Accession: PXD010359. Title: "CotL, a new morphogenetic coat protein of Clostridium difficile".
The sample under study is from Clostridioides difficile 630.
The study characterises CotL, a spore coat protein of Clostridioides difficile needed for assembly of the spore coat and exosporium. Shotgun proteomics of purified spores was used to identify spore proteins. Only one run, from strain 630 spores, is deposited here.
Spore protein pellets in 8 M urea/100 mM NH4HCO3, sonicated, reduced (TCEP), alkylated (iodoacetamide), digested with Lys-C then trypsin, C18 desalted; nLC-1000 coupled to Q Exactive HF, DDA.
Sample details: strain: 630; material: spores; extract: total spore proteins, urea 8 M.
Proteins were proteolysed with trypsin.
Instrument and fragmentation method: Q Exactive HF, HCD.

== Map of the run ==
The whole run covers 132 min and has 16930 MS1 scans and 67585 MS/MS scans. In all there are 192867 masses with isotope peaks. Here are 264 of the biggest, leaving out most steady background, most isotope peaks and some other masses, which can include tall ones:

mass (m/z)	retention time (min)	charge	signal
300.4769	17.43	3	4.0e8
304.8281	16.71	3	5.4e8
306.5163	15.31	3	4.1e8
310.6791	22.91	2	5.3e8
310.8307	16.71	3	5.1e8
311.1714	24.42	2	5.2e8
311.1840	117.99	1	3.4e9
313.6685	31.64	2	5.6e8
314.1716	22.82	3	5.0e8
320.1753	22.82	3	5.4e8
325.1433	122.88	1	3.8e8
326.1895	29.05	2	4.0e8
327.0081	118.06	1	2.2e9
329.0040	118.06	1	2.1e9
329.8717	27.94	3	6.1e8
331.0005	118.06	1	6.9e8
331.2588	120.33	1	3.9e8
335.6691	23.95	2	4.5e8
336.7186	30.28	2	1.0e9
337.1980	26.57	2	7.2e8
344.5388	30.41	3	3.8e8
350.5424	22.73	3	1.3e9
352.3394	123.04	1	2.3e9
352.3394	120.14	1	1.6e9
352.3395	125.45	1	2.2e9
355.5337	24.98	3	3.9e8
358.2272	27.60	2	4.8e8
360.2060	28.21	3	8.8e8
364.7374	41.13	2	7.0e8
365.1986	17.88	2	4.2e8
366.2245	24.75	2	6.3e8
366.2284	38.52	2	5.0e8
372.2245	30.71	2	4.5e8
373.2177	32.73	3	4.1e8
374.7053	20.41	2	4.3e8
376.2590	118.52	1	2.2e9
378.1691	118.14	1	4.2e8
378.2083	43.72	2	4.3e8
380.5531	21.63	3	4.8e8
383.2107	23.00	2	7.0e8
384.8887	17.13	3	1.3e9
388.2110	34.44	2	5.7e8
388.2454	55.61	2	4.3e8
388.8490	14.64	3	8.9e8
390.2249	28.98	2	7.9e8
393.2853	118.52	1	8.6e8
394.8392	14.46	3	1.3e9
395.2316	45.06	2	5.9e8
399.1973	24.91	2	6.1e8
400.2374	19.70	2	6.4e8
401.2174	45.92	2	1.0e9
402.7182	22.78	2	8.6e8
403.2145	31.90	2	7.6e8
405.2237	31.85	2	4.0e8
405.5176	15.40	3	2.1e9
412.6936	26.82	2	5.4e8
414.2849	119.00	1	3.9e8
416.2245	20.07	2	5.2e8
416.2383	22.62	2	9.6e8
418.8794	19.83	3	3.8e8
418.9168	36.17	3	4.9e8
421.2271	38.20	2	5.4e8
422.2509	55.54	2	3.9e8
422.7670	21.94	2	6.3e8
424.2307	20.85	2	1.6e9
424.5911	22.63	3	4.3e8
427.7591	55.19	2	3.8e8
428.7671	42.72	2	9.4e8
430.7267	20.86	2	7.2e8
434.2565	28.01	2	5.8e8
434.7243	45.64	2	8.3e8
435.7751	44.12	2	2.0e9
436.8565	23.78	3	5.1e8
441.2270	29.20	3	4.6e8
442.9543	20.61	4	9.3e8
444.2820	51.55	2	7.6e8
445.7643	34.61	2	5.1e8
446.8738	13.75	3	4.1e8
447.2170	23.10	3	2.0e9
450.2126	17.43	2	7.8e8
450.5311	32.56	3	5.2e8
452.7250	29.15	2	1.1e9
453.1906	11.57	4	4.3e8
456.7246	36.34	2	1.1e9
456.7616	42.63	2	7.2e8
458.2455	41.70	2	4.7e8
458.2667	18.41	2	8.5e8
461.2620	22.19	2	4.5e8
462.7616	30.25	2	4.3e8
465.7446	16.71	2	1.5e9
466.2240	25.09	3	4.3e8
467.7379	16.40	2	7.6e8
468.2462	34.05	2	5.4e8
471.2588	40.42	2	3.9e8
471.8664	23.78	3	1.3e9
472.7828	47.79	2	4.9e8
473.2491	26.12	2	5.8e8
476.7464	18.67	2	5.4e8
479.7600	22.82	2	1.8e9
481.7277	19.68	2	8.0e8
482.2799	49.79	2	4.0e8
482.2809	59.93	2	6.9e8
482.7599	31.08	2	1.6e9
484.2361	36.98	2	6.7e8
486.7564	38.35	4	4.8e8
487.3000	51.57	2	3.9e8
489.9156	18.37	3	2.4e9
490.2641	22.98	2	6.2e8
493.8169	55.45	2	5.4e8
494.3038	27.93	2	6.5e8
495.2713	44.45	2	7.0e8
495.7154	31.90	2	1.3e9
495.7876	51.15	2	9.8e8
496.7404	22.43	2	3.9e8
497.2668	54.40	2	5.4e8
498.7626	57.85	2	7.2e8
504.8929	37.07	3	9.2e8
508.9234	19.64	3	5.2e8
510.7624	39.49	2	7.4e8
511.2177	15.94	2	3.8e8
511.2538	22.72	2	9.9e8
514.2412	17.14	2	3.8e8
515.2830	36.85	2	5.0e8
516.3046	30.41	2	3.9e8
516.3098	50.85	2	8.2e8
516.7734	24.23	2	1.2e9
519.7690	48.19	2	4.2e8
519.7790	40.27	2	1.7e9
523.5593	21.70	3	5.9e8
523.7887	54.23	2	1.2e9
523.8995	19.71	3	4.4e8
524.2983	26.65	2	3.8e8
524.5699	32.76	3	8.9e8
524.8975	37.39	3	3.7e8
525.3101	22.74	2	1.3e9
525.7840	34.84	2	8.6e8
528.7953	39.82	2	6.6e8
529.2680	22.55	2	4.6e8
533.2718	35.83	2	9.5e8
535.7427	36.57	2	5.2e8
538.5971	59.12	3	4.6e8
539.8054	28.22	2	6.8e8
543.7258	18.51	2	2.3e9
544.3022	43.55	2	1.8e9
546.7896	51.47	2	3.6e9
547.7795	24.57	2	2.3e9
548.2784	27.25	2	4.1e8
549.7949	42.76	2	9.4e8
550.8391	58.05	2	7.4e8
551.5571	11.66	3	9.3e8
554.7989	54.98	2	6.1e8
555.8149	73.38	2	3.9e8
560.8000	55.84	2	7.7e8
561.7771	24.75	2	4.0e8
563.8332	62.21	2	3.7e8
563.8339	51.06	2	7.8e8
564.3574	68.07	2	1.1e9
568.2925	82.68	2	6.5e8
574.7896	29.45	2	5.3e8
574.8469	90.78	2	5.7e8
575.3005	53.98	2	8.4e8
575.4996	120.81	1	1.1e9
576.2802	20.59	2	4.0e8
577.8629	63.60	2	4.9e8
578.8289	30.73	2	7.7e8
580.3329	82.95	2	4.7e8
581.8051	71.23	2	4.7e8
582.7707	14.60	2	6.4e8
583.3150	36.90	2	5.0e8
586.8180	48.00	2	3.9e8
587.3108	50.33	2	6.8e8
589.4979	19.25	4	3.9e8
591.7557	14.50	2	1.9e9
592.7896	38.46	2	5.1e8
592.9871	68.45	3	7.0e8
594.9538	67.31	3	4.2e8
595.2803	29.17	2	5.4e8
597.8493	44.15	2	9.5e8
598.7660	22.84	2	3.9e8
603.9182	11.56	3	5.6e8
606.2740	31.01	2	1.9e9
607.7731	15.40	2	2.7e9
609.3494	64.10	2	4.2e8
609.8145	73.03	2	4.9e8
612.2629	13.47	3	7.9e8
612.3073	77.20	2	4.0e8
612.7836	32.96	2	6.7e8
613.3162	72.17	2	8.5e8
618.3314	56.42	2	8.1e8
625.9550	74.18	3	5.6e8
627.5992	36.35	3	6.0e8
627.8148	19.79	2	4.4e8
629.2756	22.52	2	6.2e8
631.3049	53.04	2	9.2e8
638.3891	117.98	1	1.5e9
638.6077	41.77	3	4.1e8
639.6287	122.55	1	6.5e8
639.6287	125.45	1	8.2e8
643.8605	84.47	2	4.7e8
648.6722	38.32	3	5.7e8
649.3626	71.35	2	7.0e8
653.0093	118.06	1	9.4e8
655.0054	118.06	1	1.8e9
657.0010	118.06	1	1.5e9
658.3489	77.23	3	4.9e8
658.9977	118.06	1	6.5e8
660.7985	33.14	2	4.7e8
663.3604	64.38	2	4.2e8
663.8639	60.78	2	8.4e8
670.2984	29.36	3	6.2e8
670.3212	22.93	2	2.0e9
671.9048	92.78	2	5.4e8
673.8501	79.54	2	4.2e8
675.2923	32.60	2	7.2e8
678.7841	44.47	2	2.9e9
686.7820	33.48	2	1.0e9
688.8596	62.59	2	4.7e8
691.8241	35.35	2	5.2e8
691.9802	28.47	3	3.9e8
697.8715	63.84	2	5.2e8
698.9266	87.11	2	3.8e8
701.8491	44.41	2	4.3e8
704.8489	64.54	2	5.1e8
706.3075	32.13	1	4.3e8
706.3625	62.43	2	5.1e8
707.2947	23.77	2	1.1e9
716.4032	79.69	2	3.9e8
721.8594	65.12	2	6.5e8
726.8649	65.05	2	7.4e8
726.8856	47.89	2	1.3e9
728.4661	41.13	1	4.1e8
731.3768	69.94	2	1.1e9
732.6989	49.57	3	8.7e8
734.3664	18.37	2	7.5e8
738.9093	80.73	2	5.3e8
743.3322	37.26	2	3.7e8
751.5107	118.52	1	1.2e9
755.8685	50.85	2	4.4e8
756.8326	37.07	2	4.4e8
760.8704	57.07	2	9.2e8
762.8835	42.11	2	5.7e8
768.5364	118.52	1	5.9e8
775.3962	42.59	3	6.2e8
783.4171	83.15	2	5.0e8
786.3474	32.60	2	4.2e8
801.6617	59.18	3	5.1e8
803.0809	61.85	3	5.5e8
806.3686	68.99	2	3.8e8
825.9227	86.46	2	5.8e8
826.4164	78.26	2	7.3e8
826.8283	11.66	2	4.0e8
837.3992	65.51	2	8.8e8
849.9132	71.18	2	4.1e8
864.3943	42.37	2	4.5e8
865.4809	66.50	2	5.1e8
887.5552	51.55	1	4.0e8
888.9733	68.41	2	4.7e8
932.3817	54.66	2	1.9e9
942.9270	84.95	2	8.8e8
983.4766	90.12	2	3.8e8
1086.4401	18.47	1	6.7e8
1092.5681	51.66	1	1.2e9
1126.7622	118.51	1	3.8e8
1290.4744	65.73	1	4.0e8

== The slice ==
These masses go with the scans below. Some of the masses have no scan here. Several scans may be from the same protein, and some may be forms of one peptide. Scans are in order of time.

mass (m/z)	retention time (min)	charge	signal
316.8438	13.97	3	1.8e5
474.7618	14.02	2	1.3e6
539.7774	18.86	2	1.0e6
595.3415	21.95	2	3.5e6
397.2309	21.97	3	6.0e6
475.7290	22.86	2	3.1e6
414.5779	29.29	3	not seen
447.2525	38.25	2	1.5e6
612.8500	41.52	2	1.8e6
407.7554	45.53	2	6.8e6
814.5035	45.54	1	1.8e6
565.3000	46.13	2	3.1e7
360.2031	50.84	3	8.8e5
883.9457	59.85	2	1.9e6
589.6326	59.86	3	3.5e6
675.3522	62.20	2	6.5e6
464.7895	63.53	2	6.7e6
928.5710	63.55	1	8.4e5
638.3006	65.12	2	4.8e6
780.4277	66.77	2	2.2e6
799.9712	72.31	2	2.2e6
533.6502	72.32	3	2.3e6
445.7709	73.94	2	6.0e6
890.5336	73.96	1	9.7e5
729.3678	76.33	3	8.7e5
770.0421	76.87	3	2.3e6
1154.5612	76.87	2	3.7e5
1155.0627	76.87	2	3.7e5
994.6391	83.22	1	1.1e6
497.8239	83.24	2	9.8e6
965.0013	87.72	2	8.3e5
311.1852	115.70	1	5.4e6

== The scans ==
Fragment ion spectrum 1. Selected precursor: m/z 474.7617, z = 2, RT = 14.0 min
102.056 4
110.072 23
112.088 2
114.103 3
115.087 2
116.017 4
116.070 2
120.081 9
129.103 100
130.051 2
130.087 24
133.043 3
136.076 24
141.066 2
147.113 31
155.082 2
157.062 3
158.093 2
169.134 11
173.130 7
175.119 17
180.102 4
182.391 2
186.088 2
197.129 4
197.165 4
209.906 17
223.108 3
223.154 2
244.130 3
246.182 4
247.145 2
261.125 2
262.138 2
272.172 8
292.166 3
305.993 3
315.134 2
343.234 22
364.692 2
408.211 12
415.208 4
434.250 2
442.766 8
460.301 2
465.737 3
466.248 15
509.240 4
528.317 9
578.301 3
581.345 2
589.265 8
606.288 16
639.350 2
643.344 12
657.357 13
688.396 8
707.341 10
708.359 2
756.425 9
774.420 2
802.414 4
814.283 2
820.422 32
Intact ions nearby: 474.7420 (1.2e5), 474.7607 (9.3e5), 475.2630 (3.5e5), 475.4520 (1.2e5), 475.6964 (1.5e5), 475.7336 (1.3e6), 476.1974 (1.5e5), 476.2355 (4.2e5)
Marked peaks: 102.056 immonium E, 129.103 y1-H2O, 130.087 y1-NH3, 136.076 immonium Y, 147.113 y1, 246.182 y2, 292.166 b2, 343.234 y3, 466.248 precursor-NH3(2+), 528.317 y5, 589.265 b5-NH3, 606.288 b5, 639.350 y6-H2O, 657.357 y6, 774.420 a7, 802.414 b7, 820.422 y7
Peptide: KYEGQPVK 99%

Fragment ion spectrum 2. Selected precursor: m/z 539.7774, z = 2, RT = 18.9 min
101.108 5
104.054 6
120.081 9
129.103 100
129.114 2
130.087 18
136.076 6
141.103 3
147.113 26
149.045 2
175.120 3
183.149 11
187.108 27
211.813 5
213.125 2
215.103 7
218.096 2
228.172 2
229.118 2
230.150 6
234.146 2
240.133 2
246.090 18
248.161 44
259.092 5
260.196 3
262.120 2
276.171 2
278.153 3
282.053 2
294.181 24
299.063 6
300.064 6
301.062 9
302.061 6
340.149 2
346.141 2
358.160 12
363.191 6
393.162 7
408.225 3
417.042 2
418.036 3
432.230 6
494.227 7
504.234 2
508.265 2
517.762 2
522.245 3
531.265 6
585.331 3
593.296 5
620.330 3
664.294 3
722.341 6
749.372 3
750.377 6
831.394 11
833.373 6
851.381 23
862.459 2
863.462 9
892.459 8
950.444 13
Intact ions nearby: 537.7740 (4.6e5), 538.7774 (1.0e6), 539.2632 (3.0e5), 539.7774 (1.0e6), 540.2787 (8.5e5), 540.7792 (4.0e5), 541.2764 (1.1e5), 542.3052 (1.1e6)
Marked peaks: 101.108 a1, 104.054 immonium M, 129.103 y1-H2O, 130.087 y1-NH3, 147.113 y1, 228.172 b2, 230.150 y2-H2O, 248.161 y2, 340.149 VEE-H2O internal, 358.160 VEE internal, 363.191 y3, 494.227 y4, 531.265 precursor-NH3(2+), 585.331 b5, 593.296 y5, 722.341 y6, 831.394 b7, 833.373 y7-H2O, 851.381 y7, 950.444 y8
Peptide: KVEEVMDTK 99%

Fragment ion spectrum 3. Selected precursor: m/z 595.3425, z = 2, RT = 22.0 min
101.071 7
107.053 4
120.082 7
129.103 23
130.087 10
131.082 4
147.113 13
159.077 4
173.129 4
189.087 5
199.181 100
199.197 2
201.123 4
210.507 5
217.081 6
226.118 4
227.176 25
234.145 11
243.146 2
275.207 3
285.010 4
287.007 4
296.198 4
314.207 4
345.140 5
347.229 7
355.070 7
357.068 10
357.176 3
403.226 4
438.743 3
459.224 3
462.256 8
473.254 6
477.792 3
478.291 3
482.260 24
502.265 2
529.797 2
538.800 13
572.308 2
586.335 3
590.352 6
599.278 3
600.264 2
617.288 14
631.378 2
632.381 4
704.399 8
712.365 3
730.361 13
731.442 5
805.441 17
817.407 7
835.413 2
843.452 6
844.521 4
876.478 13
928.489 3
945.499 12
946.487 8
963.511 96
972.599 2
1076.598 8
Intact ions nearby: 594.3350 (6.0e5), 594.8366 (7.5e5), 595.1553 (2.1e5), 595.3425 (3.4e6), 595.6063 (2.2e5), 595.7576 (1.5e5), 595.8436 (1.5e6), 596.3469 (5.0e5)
Marked peaks: 129.103 y1-H2O, 130.087 y1-NH3, 131.082 SA-CO internal, 147.113 y1, 159.077 SA internal, 173.129 IS-CO internal, 199.181 a2, 201.123 IS internal, 227.176 b2, 234.145 y2, 243.146 NK internal, 296.198 b3-H2O, 314.207 b3, 347.229 y3, 403.226 y7(2+), 438.743 y8(2+), 459.224 TNKD internal, 462.256 y4, 473.254 y9-H2O(2+), 482.260 y9(2+), 529.797 y10-H2O(2+), 538.800 y10(2+), 586.335 precursor-H2O(2+), 590.352 y5, 704.399 y6, 805.441 y7, 843.452 b8, 876.478 y8, 945.499 y9-H2O, 946.487 y9-NH3, 963.511 y9, 1076.598 y10
Peptide: IISATNKDLSK 99%

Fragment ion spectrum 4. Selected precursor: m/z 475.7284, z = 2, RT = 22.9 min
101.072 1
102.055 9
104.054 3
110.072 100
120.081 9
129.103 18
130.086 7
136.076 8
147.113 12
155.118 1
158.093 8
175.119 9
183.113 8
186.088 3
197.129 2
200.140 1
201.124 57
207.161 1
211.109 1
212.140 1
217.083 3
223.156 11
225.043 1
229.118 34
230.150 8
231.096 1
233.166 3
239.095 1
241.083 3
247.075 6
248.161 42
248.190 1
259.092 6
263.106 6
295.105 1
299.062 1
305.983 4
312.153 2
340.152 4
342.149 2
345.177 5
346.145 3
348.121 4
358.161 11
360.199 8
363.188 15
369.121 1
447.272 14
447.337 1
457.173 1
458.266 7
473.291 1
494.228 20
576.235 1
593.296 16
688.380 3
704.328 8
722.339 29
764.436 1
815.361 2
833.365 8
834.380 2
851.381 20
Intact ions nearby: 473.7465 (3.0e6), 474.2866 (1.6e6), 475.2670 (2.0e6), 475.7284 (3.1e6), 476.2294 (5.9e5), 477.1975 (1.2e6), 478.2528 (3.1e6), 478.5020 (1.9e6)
Relative to scan 2, this peptide measures about 128.10 Da lighter. Shared peaks include that scan's y1, y2, y3, y4, y5, y6 and y7.
Marked peaks: 102.055 immonium E, 104.054 immonium M, 129.103 y1-H2O, 130.086 y1-NH3, 147.113 y1, 201.124 a2, 211.109 b2-H2O, 217.083 DT internal, 229.118 b2, 230.150 y2-H2O, 231.096 EE-CO internal, 241.083 EE-H2O internal, 247.075 MD internal, 248.161 y2, 259.092 EE internal, 340.152 b3-H2O, 345.177 y3-H2O, 346.145 VMD internal, 348.121 MDT internal, 358.161 b3, 363.188 y3, 494.228 y4, 593.296 y5, 704.328 y6-H2O, 722.339 y6, 833.365 y7-H2O, 851.381 y7
Peptide: VEEVMDTK 99%

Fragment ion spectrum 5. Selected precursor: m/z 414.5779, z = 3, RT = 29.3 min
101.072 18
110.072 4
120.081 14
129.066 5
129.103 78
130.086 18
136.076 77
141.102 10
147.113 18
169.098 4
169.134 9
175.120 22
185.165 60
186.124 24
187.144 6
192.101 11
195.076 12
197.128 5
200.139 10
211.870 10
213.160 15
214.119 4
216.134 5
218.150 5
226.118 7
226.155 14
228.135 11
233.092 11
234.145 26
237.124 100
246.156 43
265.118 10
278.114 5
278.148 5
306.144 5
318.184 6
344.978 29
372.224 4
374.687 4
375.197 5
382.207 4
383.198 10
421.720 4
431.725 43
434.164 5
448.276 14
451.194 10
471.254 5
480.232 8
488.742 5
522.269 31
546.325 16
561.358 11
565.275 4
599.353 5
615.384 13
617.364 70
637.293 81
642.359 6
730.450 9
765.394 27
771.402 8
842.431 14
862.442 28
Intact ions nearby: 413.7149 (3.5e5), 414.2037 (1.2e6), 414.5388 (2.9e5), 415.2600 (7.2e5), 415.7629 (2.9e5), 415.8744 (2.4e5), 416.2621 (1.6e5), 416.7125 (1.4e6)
Marked peaks: 101.072 a1, 129.103 y1-H2O, 130.086 y1-NH3, 147.113 y1, 216.134 y2-H2O, 234.145 y2, 448.276 y4, 561.358 y5, 565.275 b5-NH3
Peptide: QNNKPVLTISK 90%
Looks chimeric with: TYNPKDFEAR, 3+, precursor 414.20. Ions: 175.120 y1, 246.156 y2, 265.118 b2, 375.197 y3, 522.269 y4, 637.293 y5, 765.394 y6, 862.442 y7

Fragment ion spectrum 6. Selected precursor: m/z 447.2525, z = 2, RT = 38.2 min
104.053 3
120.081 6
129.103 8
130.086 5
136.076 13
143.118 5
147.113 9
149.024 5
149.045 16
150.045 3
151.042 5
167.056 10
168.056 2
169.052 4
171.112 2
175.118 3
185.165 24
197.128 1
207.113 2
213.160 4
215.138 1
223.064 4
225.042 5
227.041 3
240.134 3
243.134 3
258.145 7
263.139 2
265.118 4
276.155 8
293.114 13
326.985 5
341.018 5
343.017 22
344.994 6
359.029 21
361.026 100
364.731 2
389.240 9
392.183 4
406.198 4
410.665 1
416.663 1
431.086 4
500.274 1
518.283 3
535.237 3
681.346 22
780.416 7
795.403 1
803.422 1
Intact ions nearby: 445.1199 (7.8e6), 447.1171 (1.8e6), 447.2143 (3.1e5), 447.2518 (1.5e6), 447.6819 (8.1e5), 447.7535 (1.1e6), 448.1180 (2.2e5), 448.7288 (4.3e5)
Marked peaks: 129.103 y1-H2O, 130.086 y1-NH3, 136.076 immonium Y, 147.113 y1, 185.165 a2, 213.160 b2, 258.145 y2-H2O, 276.155 y2, 389.240 y3, 392.183 VYE internal, 406.198 YEI internal, 500.274 y4-H2O, 518.283 y4, 535.237 YEIE internal, 681.346 y5, 780.416 y6
Peptide: IVYEIEK 98%

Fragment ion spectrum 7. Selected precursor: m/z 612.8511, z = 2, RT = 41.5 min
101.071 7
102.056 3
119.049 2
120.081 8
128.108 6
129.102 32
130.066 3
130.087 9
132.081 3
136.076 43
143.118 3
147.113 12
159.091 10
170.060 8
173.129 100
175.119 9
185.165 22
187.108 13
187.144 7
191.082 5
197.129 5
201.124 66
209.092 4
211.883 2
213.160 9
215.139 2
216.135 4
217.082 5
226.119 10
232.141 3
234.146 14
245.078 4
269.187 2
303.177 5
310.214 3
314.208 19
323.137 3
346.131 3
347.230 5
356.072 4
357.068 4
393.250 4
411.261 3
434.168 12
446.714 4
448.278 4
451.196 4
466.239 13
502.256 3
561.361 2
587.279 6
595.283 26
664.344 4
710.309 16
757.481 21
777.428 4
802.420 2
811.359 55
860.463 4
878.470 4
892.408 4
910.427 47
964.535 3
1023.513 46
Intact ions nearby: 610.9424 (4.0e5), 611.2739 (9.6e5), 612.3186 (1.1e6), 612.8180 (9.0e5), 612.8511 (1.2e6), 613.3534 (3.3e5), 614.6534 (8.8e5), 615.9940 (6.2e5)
Compared with scan 5, this peptide measures about 17.02 Da lighter. The peaks in common include scan 5's y1, y2, y4 and y5.
Marked peaks: 101.071 immonium Q, 129.102 y1-H2O, 130.087 y1-NH3, 147.113 y1, 216.135 y2-H2O, 234.146 y2, 347.230 y3, 448.278 y4, 451.196 b4-NH3, 561.361 y5, 664.344 b6, 757.481 y7, 777.428 b7, 860.463 b8-H2O, 878.470 b8
Peptide: (pyro)-QNNKPVLTISK 90%
Looks chimeric with: TVIVTDEYAGR, 2+, precursor 612.32. Ions: 175.119 y1, 201.124 b2, 232.141 y2, 303.177 y3, 314.208 b3, 466.239 y4, 595.283 y5, 710.309 y6, 811.359 y7, 910.427 y8, 1023.513 y9

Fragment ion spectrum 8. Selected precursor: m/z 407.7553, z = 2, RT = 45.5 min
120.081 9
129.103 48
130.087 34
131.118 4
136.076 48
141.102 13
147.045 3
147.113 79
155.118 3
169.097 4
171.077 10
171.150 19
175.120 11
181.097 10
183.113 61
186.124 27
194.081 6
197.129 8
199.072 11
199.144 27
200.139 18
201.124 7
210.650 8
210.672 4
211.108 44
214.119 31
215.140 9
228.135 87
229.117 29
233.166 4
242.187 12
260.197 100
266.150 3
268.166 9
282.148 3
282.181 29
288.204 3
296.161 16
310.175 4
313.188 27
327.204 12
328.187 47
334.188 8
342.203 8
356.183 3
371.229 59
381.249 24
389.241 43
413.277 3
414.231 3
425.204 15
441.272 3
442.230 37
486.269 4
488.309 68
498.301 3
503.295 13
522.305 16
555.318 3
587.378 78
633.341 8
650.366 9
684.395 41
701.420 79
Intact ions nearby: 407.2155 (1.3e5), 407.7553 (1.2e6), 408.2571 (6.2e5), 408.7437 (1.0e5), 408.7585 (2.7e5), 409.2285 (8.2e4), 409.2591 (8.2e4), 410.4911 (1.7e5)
Marked peaks: 129.103 y1-H2O, 130.087 y1-NH3, 147.113 y1, 171.150 VV-CO internal, 186.124 NV-CO internal, 199.144 VV internal, 200.139 a2, 201.124 VE-CO internal, 211.108 b2-NH3, 214.119 NV internal, 228.135 b2, 229.117 VE internal, 242.187 y2-H2O, 260.197 y2, 310.175 b3-NH3, 313.188 NVV internal, 327.204 b3, 328.187 VVE internal, 342.203 VEI internal, 371.229 y3-H2O, 389.241 y3, 441.272 VVEI internal, 442.230 NVVE internal, 488.309 y4, 555.318 b5, 587.378 y5, 684.395 y6-NH3, 701.420 y6
Peptide: LNVVEIK 99%

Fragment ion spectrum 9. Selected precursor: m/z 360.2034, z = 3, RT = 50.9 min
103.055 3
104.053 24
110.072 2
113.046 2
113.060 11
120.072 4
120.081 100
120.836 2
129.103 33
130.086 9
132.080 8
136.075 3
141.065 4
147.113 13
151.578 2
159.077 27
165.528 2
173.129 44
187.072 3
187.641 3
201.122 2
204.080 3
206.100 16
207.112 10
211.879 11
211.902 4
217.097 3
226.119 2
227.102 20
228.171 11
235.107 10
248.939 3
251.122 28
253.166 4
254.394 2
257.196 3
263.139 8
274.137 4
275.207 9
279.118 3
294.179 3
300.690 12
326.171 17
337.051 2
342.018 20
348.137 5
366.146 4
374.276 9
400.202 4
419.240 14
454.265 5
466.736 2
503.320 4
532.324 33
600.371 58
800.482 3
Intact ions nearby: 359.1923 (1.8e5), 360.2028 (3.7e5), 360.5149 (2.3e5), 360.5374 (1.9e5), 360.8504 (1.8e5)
Marked peaks: 104.053 immonium M, 120.081 immonium F, 129.103 y1-H2O, 130.086 y1-NH3, 147.113 y1, 173.129 SI-CO internal, 187.641 y3(2+), 201.122 SI internal, 207.112 FS-CO internal, 217.097 FS-H2O internal, 227.102 PE internal, 228.171 VK internal, 235.107 FS internal, 251.122 a2, 257.196 y2-H2O, 275.207 y2, 279.118 b2, 300.690 y5(2+), 326.171 PEV internal, 348.137 b3-H2O, 366.146 b3, 374.276 y3, 454.265 PEVK internal, 503.320 y4, 600.371 y5, 800.482 y7
Peptide: MFSIPEVKK 99%

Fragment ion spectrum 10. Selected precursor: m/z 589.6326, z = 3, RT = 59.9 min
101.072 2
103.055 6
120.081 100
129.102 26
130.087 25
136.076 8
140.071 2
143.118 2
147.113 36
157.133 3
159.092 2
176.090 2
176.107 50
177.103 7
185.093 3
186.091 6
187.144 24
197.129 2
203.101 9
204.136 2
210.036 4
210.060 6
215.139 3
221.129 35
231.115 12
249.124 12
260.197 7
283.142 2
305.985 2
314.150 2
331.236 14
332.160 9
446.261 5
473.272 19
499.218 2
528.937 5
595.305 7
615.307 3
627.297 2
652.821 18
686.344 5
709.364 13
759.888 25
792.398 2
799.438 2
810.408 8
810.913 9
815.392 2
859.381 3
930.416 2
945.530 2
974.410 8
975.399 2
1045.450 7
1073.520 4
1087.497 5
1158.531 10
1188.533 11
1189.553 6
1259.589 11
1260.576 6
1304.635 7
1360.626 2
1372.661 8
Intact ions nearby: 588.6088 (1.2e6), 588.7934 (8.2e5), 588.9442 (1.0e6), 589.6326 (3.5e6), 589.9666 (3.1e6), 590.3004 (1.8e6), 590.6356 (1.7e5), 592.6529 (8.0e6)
Marked peaks: 120.081 immonium F, 129.102 y1-H2O, 130.087 y1-NH3, 147.113 y1, 185.093 TT-H2O internal, 187.144 TI-CO internal, 197.129 TI-H2O internal, 203.101 TT internal, 215.139 TI internal, 221.129 a2, 231.115 b2-H2O, 249.124 b2, 260.197 y2, 331.236 y3, 332.160 b3-H2O, 446.261 y4, 473.272 y8(2+), 595.305 y10(2+), 652.821 y11(2+), 709.364 y12(2+), 759.888 y13(2+), 810.408 y14(2+), 810.913 y14(2+)+i, 945.530 y8, 1304.635 y11
Peptide: FTTIDEDTRIEDAIK 99%

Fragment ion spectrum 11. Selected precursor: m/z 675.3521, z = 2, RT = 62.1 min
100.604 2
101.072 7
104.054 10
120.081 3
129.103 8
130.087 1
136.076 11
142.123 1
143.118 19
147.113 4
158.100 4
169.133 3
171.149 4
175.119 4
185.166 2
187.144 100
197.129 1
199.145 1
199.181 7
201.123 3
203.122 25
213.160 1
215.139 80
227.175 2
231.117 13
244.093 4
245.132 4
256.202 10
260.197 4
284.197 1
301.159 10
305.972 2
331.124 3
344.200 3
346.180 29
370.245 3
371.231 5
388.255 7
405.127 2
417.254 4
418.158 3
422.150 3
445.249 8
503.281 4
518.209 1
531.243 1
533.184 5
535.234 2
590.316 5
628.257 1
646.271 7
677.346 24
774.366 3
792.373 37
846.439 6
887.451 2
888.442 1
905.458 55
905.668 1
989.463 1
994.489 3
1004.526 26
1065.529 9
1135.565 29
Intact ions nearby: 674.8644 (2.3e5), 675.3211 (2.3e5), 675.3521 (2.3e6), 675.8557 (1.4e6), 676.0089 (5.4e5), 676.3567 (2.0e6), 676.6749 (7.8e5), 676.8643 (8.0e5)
Marked peaks: 101.072 immonium Q, 104.054 immonium M, 129.103 y1-H2O, 130.087 y1-NH3, 147.113 y1, 185.166 VI-CO internal, 187.144 a2, 197.129 b2-H2O, 203.122 MV-CO internal, 213.160 VI internal, 215.139 b2, 231.117 MV internal, 244.093 DQ internal, 245.132 LM internal, 260.197 y2, 331.124 SDQ internal, 344.200 LMV internal, 346.180 b3, 370.245 y3-H2O, 371.231 y3-NH3, 388.255 y3, 405.127 DSSD internal, 417.254 a4, 418.158 SSDQ internal, 445.249 b4, 503.281 y4, 590.316 y5, 677.346 y6, 774.366 y7-H2O, 792.373 y7, 887.451 y8-H2O, 905.458 y8, 1004.526 y9, 1135.565 y10
Peptide: TLMVIDSSDQLK 99%

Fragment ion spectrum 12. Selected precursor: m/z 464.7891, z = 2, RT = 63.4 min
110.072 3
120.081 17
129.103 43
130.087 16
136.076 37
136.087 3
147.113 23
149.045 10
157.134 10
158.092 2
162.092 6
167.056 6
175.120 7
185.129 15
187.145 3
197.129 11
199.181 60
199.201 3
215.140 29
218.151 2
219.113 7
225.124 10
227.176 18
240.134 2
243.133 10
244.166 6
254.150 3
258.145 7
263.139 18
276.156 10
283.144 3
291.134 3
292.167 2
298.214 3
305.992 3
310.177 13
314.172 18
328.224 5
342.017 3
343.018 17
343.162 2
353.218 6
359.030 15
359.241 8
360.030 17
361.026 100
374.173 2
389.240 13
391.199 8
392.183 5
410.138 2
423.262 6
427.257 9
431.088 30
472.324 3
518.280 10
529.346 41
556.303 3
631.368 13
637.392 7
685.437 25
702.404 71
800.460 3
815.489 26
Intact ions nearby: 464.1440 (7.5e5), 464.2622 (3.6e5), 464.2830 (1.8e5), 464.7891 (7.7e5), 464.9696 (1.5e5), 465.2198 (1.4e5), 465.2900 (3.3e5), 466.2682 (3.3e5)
Marked peaks: 129.103 y1-H2O, 130.087 y1-NH3, 147.113 y1, 199.181 a2, 227.176 b2, 258.145 y2-H2O, 276.156 y2, 298.214 b3, 314.172 ALE internal, 389.240 y3, 427.257 LALE internal, 518.280 y4, 631.368 y5, 702.404 y6, 815.489 y7
Peptide: ILALELEK 99%

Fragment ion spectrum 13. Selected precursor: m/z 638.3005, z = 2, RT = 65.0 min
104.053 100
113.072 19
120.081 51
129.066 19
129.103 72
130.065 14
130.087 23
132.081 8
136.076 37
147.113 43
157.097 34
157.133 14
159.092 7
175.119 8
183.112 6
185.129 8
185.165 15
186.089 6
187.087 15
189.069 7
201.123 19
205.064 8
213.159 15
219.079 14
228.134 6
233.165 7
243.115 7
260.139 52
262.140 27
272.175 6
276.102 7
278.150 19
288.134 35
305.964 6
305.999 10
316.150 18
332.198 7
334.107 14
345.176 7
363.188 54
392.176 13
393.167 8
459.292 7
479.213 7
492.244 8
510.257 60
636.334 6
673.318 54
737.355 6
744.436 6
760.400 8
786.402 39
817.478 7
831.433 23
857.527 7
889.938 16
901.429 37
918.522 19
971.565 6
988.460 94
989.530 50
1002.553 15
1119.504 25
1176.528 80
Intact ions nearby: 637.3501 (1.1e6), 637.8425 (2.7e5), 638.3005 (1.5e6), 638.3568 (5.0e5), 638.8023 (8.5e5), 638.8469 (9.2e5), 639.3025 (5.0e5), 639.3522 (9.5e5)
Marked peaks: 104.053 immonium M, 120.081 immonium F, 129.103 a2, 130.087 y1-NH3, 136.076 immonium Y, 147.113 y1, 157.097 b2, 189.069 GM internal, 219.079 MS internal, 262.140 y2, 276.102 GMS internal, 316.150 SDL internal, 334.107 MSD internal, 345.176 y3-H2O, 363.188 y3, 479.213 SDLY internal, 492.244 y4-H2O, 510.257 y4, 673.318 y5, 786.402 y6, 901.429 y7, 988.460 y8, 1119.504 y9, 1176.528 y10
Peptide: VGMSDLYFTDK 99%

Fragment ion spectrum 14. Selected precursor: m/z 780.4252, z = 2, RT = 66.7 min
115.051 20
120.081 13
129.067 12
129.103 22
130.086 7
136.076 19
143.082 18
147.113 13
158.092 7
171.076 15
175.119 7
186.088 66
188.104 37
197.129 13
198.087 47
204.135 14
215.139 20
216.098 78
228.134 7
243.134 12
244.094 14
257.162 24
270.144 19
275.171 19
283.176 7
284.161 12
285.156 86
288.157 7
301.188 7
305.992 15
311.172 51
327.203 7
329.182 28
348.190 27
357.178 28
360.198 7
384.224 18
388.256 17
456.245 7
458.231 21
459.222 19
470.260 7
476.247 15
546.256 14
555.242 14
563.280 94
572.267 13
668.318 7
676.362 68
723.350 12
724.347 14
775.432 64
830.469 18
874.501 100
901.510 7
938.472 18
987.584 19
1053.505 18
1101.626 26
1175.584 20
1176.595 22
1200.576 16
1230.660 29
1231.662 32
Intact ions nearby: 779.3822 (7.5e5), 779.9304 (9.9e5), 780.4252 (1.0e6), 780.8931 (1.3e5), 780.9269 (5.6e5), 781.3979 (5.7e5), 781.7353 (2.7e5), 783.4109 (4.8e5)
Marked peaks: 129.103 y1-H2O, 130.086 y1-NH3, 147.113 y1, 188.104 a2, 197.129 TI-H2O internal, 198.087 b2-H2O, 215.139 TI internal, 216.098 b2, 228.134 NI internal, 243.134 IE internal, 244.094 EN internal, 301.188 a3, 311.172 b3-H2O, 327.203 NIV internal, 329.182 b3, 348.190 y3, 357.178 IEN internal, 456.245 ENIV internal, 459.222 y4-NH3, 470.260 IENI internal, 476.247 y4, 546.256 y5-NH3, 555.242 b5-NH3, 563.280 y5, 572.267 b5, 676.362 y6, 775.432 y7, 874.501 y8, 987.584 y9, 1101.626 y10, 1230.660 y11, 1231.662 y11+i
Peptide: NTIENIVVLSQNSK as its M+1 isotope 99%

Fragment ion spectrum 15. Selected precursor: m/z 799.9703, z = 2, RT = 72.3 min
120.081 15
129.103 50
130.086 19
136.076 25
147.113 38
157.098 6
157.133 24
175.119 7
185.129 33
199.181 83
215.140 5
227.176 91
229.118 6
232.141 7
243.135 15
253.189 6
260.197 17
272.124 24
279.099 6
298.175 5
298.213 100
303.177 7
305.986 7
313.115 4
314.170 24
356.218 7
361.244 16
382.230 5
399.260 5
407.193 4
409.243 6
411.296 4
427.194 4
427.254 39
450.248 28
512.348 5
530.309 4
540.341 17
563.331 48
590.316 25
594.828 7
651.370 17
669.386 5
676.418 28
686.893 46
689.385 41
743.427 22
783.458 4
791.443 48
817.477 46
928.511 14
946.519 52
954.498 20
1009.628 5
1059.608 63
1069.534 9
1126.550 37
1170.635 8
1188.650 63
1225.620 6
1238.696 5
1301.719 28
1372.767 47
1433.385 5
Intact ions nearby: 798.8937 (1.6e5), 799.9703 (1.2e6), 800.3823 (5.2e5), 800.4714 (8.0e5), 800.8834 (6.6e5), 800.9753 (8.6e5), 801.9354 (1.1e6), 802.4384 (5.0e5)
Compared with scan 12, the neutral mass is about 670.36 Da heavier. Recurring here: that scan's b2, b3 and y1. Moved by the same mass: that scan's y2 to 946.519 (y8 here), y3 to 1059.608 (y9 here), y4 to 1188.650 (y10 here), y5 to 1301.719 (y11 here), y6 to 1372.767 (y12 here).
Marked peaks: 129.103 y1-H2O, 130.086 y1-NH3, 147.113 y1, 157.133 LA-CO internal, 185.129 LA internal, 199.181 a2, 215.140 TL internal, 227.176 b2, 243.135 LE internal, 260.197 y2, 298.213 b3, 314.170 ALE internal, 356.218 LEL internal, 361.244 y3, 409.243 y7(2+), 411.296 b4, 427.254 LALE internal, 512.348 a5, 530.309 y9(2+), 540.341 b5, 590.316 y5, 594.828 y10(2+), 651.370 y11(2+), 686.893 y12(2+), 689.385 y6, 743.427 y13(2+), 817.477 y7, 928.511 y8-H2O, 946.519 y8, 1009.628 b9, 1059.608 y9, 1170.635 y10-H2O, 1188.650 y10, 1238.696 b11, 1301.719 y11, 1372.767 y12
Peptide: ILALELEKVNDTLK 99%

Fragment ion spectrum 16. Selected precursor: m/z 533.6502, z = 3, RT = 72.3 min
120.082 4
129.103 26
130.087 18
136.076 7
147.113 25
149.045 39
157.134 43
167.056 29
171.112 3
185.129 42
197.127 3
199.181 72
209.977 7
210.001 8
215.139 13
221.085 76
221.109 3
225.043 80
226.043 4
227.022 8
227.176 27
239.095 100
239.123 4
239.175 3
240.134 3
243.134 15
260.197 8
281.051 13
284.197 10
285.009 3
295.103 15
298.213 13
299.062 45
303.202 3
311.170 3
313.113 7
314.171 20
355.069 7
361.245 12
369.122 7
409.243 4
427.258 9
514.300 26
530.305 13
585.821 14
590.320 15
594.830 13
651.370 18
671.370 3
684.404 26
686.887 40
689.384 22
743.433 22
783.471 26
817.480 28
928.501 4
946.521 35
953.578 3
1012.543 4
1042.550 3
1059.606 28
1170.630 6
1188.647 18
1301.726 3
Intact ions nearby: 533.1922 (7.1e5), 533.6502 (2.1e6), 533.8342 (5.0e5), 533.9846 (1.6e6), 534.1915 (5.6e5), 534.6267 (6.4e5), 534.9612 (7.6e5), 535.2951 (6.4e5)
Same neutral mass as scan 15, at another charge and at about the same time. Shared peaks include scan 15's y9, y9(2+), y10, y10(2+), y11, y11(2+), y12(2+) and y13(2+).
Marked peaks: 129.103 y1-H2O, 130.087 y1-NH3, 147.113 y1, 199.181 a2, 227.176 b2, 260.197 y2, 298.213 b3, 314.171 ALE internal, 361.245 y3, 409.243 y7(2+), 427.258 LALE internal, 530.305 y9(2+), 585.821 y10-H2O(2+), 590.320 y5, 594.830 y10(2+), 651.370 y11(2+), 671.370 y6-H2O, 686.887 y12(2+), 689.384 y6, 743.433 y13(2+), 817.480 y7, 946.521 y8, 1059.606 y9, 1170.630 y10-H2O, 1188.647 y10, 1301.726 y11
Peptide: ILALELEKVNDTLK 99%
Looks chimeric with: LGIVGLPNVGK, 2+, precursor 533.83. Ions: 171.112 b2, 284.197 b3, 303.202 y3, 514.300 y5, 684.404 y7, 783.471 y8, 953.578 y10

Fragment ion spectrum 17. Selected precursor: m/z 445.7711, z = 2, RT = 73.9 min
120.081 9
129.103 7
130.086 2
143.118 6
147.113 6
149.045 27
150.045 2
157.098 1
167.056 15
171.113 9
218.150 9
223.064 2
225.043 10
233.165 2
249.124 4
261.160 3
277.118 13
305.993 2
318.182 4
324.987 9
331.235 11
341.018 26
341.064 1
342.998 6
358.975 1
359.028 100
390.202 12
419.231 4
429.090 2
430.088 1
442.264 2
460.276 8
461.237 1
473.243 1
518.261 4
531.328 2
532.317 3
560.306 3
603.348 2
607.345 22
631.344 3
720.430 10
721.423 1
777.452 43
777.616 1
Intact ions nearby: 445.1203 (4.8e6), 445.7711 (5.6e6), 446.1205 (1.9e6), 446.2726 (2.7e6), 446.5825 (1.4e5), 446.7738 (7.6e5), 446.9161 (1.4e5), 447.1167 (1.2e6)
Marked peaks: 120.081 immonium F, 129.103 y1-H2O, 130.086 y1-NH3, 143.118 a2, 147.113 y1, 171.113 b2, 218.150 y2, 318.182 GIF internal, 331.235 y3, 390.202 IFE internal, 442.264 y4-H2O, 460.276 y4, 461.237 FELA internal, 532.317 a5, 560.306 b5, 607.345 y5, 720.430 y6, 777.452 y7
Peptide: IGIFELAK 99%

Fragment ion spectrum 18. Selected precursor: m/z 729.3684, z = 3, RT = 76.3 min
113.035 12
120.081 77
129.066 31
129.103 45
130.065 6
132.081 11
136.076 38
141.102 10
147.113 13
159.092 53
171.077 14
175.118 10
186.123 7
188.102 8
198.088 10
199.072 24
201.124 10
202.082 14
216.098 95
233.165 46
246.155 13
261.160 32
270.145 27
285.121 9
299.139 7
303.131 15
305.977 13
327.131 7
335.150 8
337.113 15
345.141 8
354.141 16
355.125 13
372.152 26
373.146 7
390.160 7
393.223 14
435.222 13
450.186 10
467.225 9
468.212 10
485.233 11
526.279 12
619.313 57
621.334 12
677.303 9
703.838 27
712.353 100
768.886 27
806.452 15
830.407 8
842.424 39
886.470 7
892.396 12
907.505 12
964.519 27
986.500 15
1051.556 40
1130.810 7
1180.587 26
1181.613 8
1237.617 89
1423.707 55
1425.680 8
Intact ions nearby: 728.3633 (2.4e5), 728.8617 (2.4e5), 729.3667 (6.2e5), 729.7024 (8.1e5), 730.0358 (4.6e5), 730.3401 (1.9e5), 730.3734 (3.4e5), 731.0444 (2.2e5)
Marked peaks: 120.081 immonium F, 159.092 immonium W, 175.118 y1, 186.123 GK internal, 188.102 a2, 198.088 b2-H2O, 199.072 b2-NH3, 201.124 SI internal, 202.082 NS internal, 216.098 b2, 233.165 IF-CO internal, 246.155 y2, 261.160 IF internal, 285.121 b3-H2O, 303.131 b3, 372.152 b4-H2O, 390.160 b4, 393.223 y3, 435.222 SSIF internal, 485.233 b5-H2O, 526.279 y10(2+), 619.313 y12(2+), 621.334 y5, 703.838 y13-NH3(2+), 712.353 y13(2+), 768.886 y14(2+), 806.452 y7, 842.424 y15(2+), 907.505 y8, 964.519 y9, 1051.556 y10, 1180.587 y11, 1237.617 y12, 1423.707 y13
Peptide: TNSSIFIWGESGTGKEVFAR 99%

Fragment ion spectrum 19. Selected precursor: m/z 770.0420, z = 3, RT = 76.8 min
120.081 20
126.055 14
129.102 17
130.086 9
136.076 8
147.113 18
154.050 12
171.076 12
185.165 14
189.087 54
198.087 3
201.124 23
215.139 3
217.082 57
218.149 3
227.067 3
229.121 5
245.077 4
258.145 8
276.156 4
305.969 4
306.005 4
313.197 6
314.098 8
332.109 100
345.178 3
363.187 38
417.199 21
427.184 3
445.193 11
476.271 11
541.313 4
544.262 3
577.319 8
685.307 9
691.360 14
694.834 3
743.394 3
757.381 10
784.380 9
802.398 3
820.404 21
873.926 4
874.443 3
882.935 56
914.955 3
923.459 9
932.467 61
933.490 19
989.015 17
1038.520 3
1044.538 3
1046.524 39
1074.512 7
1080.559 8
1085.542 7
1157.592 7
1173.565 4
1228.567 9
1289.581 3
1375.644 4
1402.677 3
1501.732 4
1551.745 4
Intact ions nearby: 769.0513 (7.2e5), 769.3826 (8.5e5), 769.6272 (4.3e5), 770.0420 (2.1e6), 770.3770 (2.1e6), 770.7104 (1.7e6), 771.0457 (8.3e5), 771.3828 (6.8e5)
Marked peaks: 120.081 immonium F, 129.102 y1-H2O, 130.086 y1-NH3, 147.113 y1, 189.087 a2, 201.124 IS internal, 215.139 TI internal, 217.082 b2, 227.067 ED-H2O internal, 245.077 ED internal, 258.145 y2-H2O, 276.156 y2, 313.197 VGR internal, 314.098 b3-H2O, 332.109 b3, 345.178 y3-H2O, 363.187 y3, 417.199 a4, 427.184 b4-H2O, 445.193 b4, 476.271 y4, 544.262 b5, 577.319 y5, 691.360 y6, 757.381 b7, 802.398 y7-H2O, 820.404 y7, 873.926 y15-H2O(2+), 882.935 y15(2+), 923.459 y16-H2O(2+), 932.467 y16(2+), 933.490 y8, 989.015 y17(2+), 1046.524 y18(2+), 1080.559 y9, 1228.567 b11, 1375.644 b12, 1551.745 y13
Peptide: SEDIVGRPMNEFLENTISEK 99%

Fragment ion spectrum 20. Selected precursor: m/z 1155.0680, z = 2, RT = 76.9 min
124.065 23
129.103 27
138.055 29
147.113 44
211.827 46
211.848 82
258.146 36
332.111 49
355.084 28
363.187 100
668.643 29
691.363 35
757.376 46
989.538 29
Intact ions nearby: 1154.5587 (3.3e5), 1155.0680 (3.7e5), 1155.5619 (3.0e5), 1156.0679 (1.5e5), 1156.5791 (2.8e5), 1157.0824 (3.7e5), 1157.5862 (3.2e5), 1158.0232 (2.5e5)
Marked peaks: 129.103 y1-H2O, 147.113 y1, 258.146 y2-H2O, 332.111 b3, 363.187 y3, 691.363 y6, 757.376 b7
Peptide: SEDIVGRPMNEFLENTISEK as its M+1 isotope 85%; alternatively none of these 15%

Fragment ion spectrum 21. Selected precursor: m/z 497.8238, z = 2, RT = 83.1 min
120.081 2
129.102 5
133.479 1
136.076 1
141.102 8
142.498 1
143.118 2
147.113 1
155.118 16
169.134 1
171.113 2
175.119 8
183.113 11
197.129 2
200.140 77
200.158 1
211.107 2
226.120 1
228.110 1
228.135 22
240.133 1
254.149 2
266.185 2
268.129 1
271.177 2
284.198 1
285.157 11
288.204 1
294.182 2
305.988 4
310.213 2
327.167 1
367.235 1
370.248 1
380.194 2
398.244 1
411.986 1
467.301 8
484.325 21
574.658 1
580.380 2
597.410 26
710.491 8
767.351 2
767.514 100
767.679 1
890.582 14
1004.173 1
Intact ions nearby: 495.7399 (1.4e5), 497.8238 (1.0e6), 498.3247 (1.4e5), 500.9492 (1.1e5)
Marked peaks: 143.118 IG-CO internal, 169.134 PV-CO internal, 171.113 IG internal, 175.119 y1, 197.129 PV internal, 200.140 a2, 211.107 b2-NH3, 228.135 b2, 268.129 b3-NH3, 271.177 y2-NH3, 284.198 IGI internal, 285.157 b3, 288.204 y2, 310.213 LPV internal, 370.248 y3-NH3, 398.244 b4, 467.301 y4-NH3, 484.325 y4, 580.380 y5-NH3, 597.410 y5, 710.491 y6, 767.514 y7
Peptide: NIGILPVLR 99%

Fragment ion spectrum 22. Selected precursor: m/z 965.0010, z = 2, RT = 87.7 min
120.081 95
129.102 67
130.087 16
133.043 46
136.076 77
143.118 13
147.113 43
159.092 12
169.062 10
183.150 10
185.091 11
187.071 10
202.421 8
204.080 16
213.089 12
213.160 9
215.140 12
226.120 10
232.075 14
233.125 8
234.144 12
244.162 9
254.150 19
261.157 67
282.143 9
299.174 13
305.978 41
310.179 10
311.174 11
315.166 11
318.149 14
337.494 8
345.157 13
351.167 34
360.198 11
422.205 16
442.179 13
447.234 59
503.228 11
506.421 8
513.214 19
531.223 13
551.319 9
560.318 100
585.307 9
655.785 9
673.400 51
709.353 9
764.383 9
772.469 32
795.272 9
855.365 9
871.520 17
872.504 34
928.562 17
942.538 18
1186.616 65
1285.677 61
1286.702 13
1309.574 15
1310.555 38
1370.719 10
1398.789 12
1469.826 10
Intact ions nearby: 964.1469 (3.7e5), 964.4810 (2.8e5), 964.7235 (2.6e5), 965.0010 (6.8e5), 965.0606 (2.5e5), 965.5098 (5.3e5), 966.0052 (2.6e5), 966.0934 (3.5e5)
Marked peaks: 129.102 y1-H2O, 130.087 y1-NH3, 133.043 immonium C(cam), 147.113 y1, 159.092 immonium W, 169.062 b2-H2O, 187.071 b2, 261.157 y2, 282.143 b3-H2O, 299.174 AIN internal, 345.157 IC(cam)A internal, 442.179 b4-H2O, 447.234 y3, 503.228 a5, 513.214 b5-H2O, 531.223 b5, 560.318 y4, 673.400 y5, 772.469 y6, 855.365 b8-NH3, 928.562 y8, 1285.677 y11, 1398.789 y12, 1469.826 y13
Peptide: EGIC(cam)AINNEGVVILWNK 99%

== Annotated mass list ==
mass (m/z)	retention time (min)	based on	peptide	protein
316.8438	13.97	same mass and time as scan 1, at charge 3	KYEGQPVK	prdR
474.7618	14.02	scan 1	KYEGQPVK	prdR
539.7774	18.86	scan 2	KVEEVMDTK	prdR
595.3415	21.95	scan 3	IISATNKDLSK	prdR
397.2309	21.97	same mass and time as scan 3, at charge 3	IISATNKDLSK	prdR
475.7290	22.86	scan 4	VEEVMDTK	prdR
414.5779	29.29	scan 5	QNNKPVLTISK	prdR
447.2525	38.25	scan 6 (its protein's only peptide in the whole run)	IVYEIEK	Uncharacterized protein (Q188B4) (rests on one peptide)
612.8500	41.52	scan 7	(pyro)-QNNKPVLTISK	prdR
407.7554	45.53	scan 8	LNVVEIK	prdR
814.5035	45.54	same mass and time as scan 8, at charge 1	LNVVEIK	prdR
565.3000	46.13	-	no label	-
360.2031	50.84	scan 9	MFSIPEVKK	prdR
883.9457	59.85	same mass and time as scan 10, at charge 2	FTTIDEDTRIEDAIK	prdR
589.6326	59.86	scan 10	FTTIDEDTRIEDAIK	prdR
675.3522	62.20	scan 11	TLMVIDSSDQLK	prdR
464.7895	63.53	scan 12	ILALELEK	prdR
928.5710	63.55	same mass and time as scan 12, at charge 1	ILALELEK	prdR
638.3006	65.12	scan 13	VGMSDLYFTDK	prdR
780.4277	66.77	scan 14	NTIENIVVLSQNSK as its M+1 isotope	prdR
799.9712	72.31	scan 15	ILALELEKVNDTLK	prdR
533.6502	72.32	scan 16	ILALELEKVNDTLK	prdR
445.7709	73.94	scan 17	IGIFELAK	prdR
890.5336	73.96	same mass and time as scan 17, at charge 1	IGIFELAK	prdR
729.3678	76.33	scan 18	TNSSIFIWGESGTGKEVFAR	prdR
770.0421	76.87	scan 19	SEDIVGRPMNEFLENTISEK	prdR
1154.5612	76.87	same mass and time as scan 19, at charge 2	SEDIVGRPMNEFLENTISEK	prdR
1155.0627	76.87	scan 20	SEDIVGRPMNEFLENTISEK as its M+1 isotope	prdR
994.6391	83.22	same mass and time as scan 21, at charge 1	NIGILPVLR	prdR
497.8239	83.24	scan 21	NIGILPVLR	prdR
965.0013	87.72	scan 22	EGIC(cam)AINNEGVVILWNK	prdR
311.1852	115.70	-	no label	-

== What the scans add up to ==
- Scans 1, 2, 3, 4, 5, 7, 8, 9, 10, 11, 12, 13, 14, 15, 16, 17, 18, 19, 20, 21 and 22: 18 peptides of Transcriptional regulator, sigma-54-dependent (prdR, Q17ZY8). These scans cover residues 1-32, 41-52, 69-76, 103-111, 148-164, 174-193, 199-209, 243-256, 293-312, 358-365, 409-419, 434-440, 465-475 and 495-508 of its 586 residues.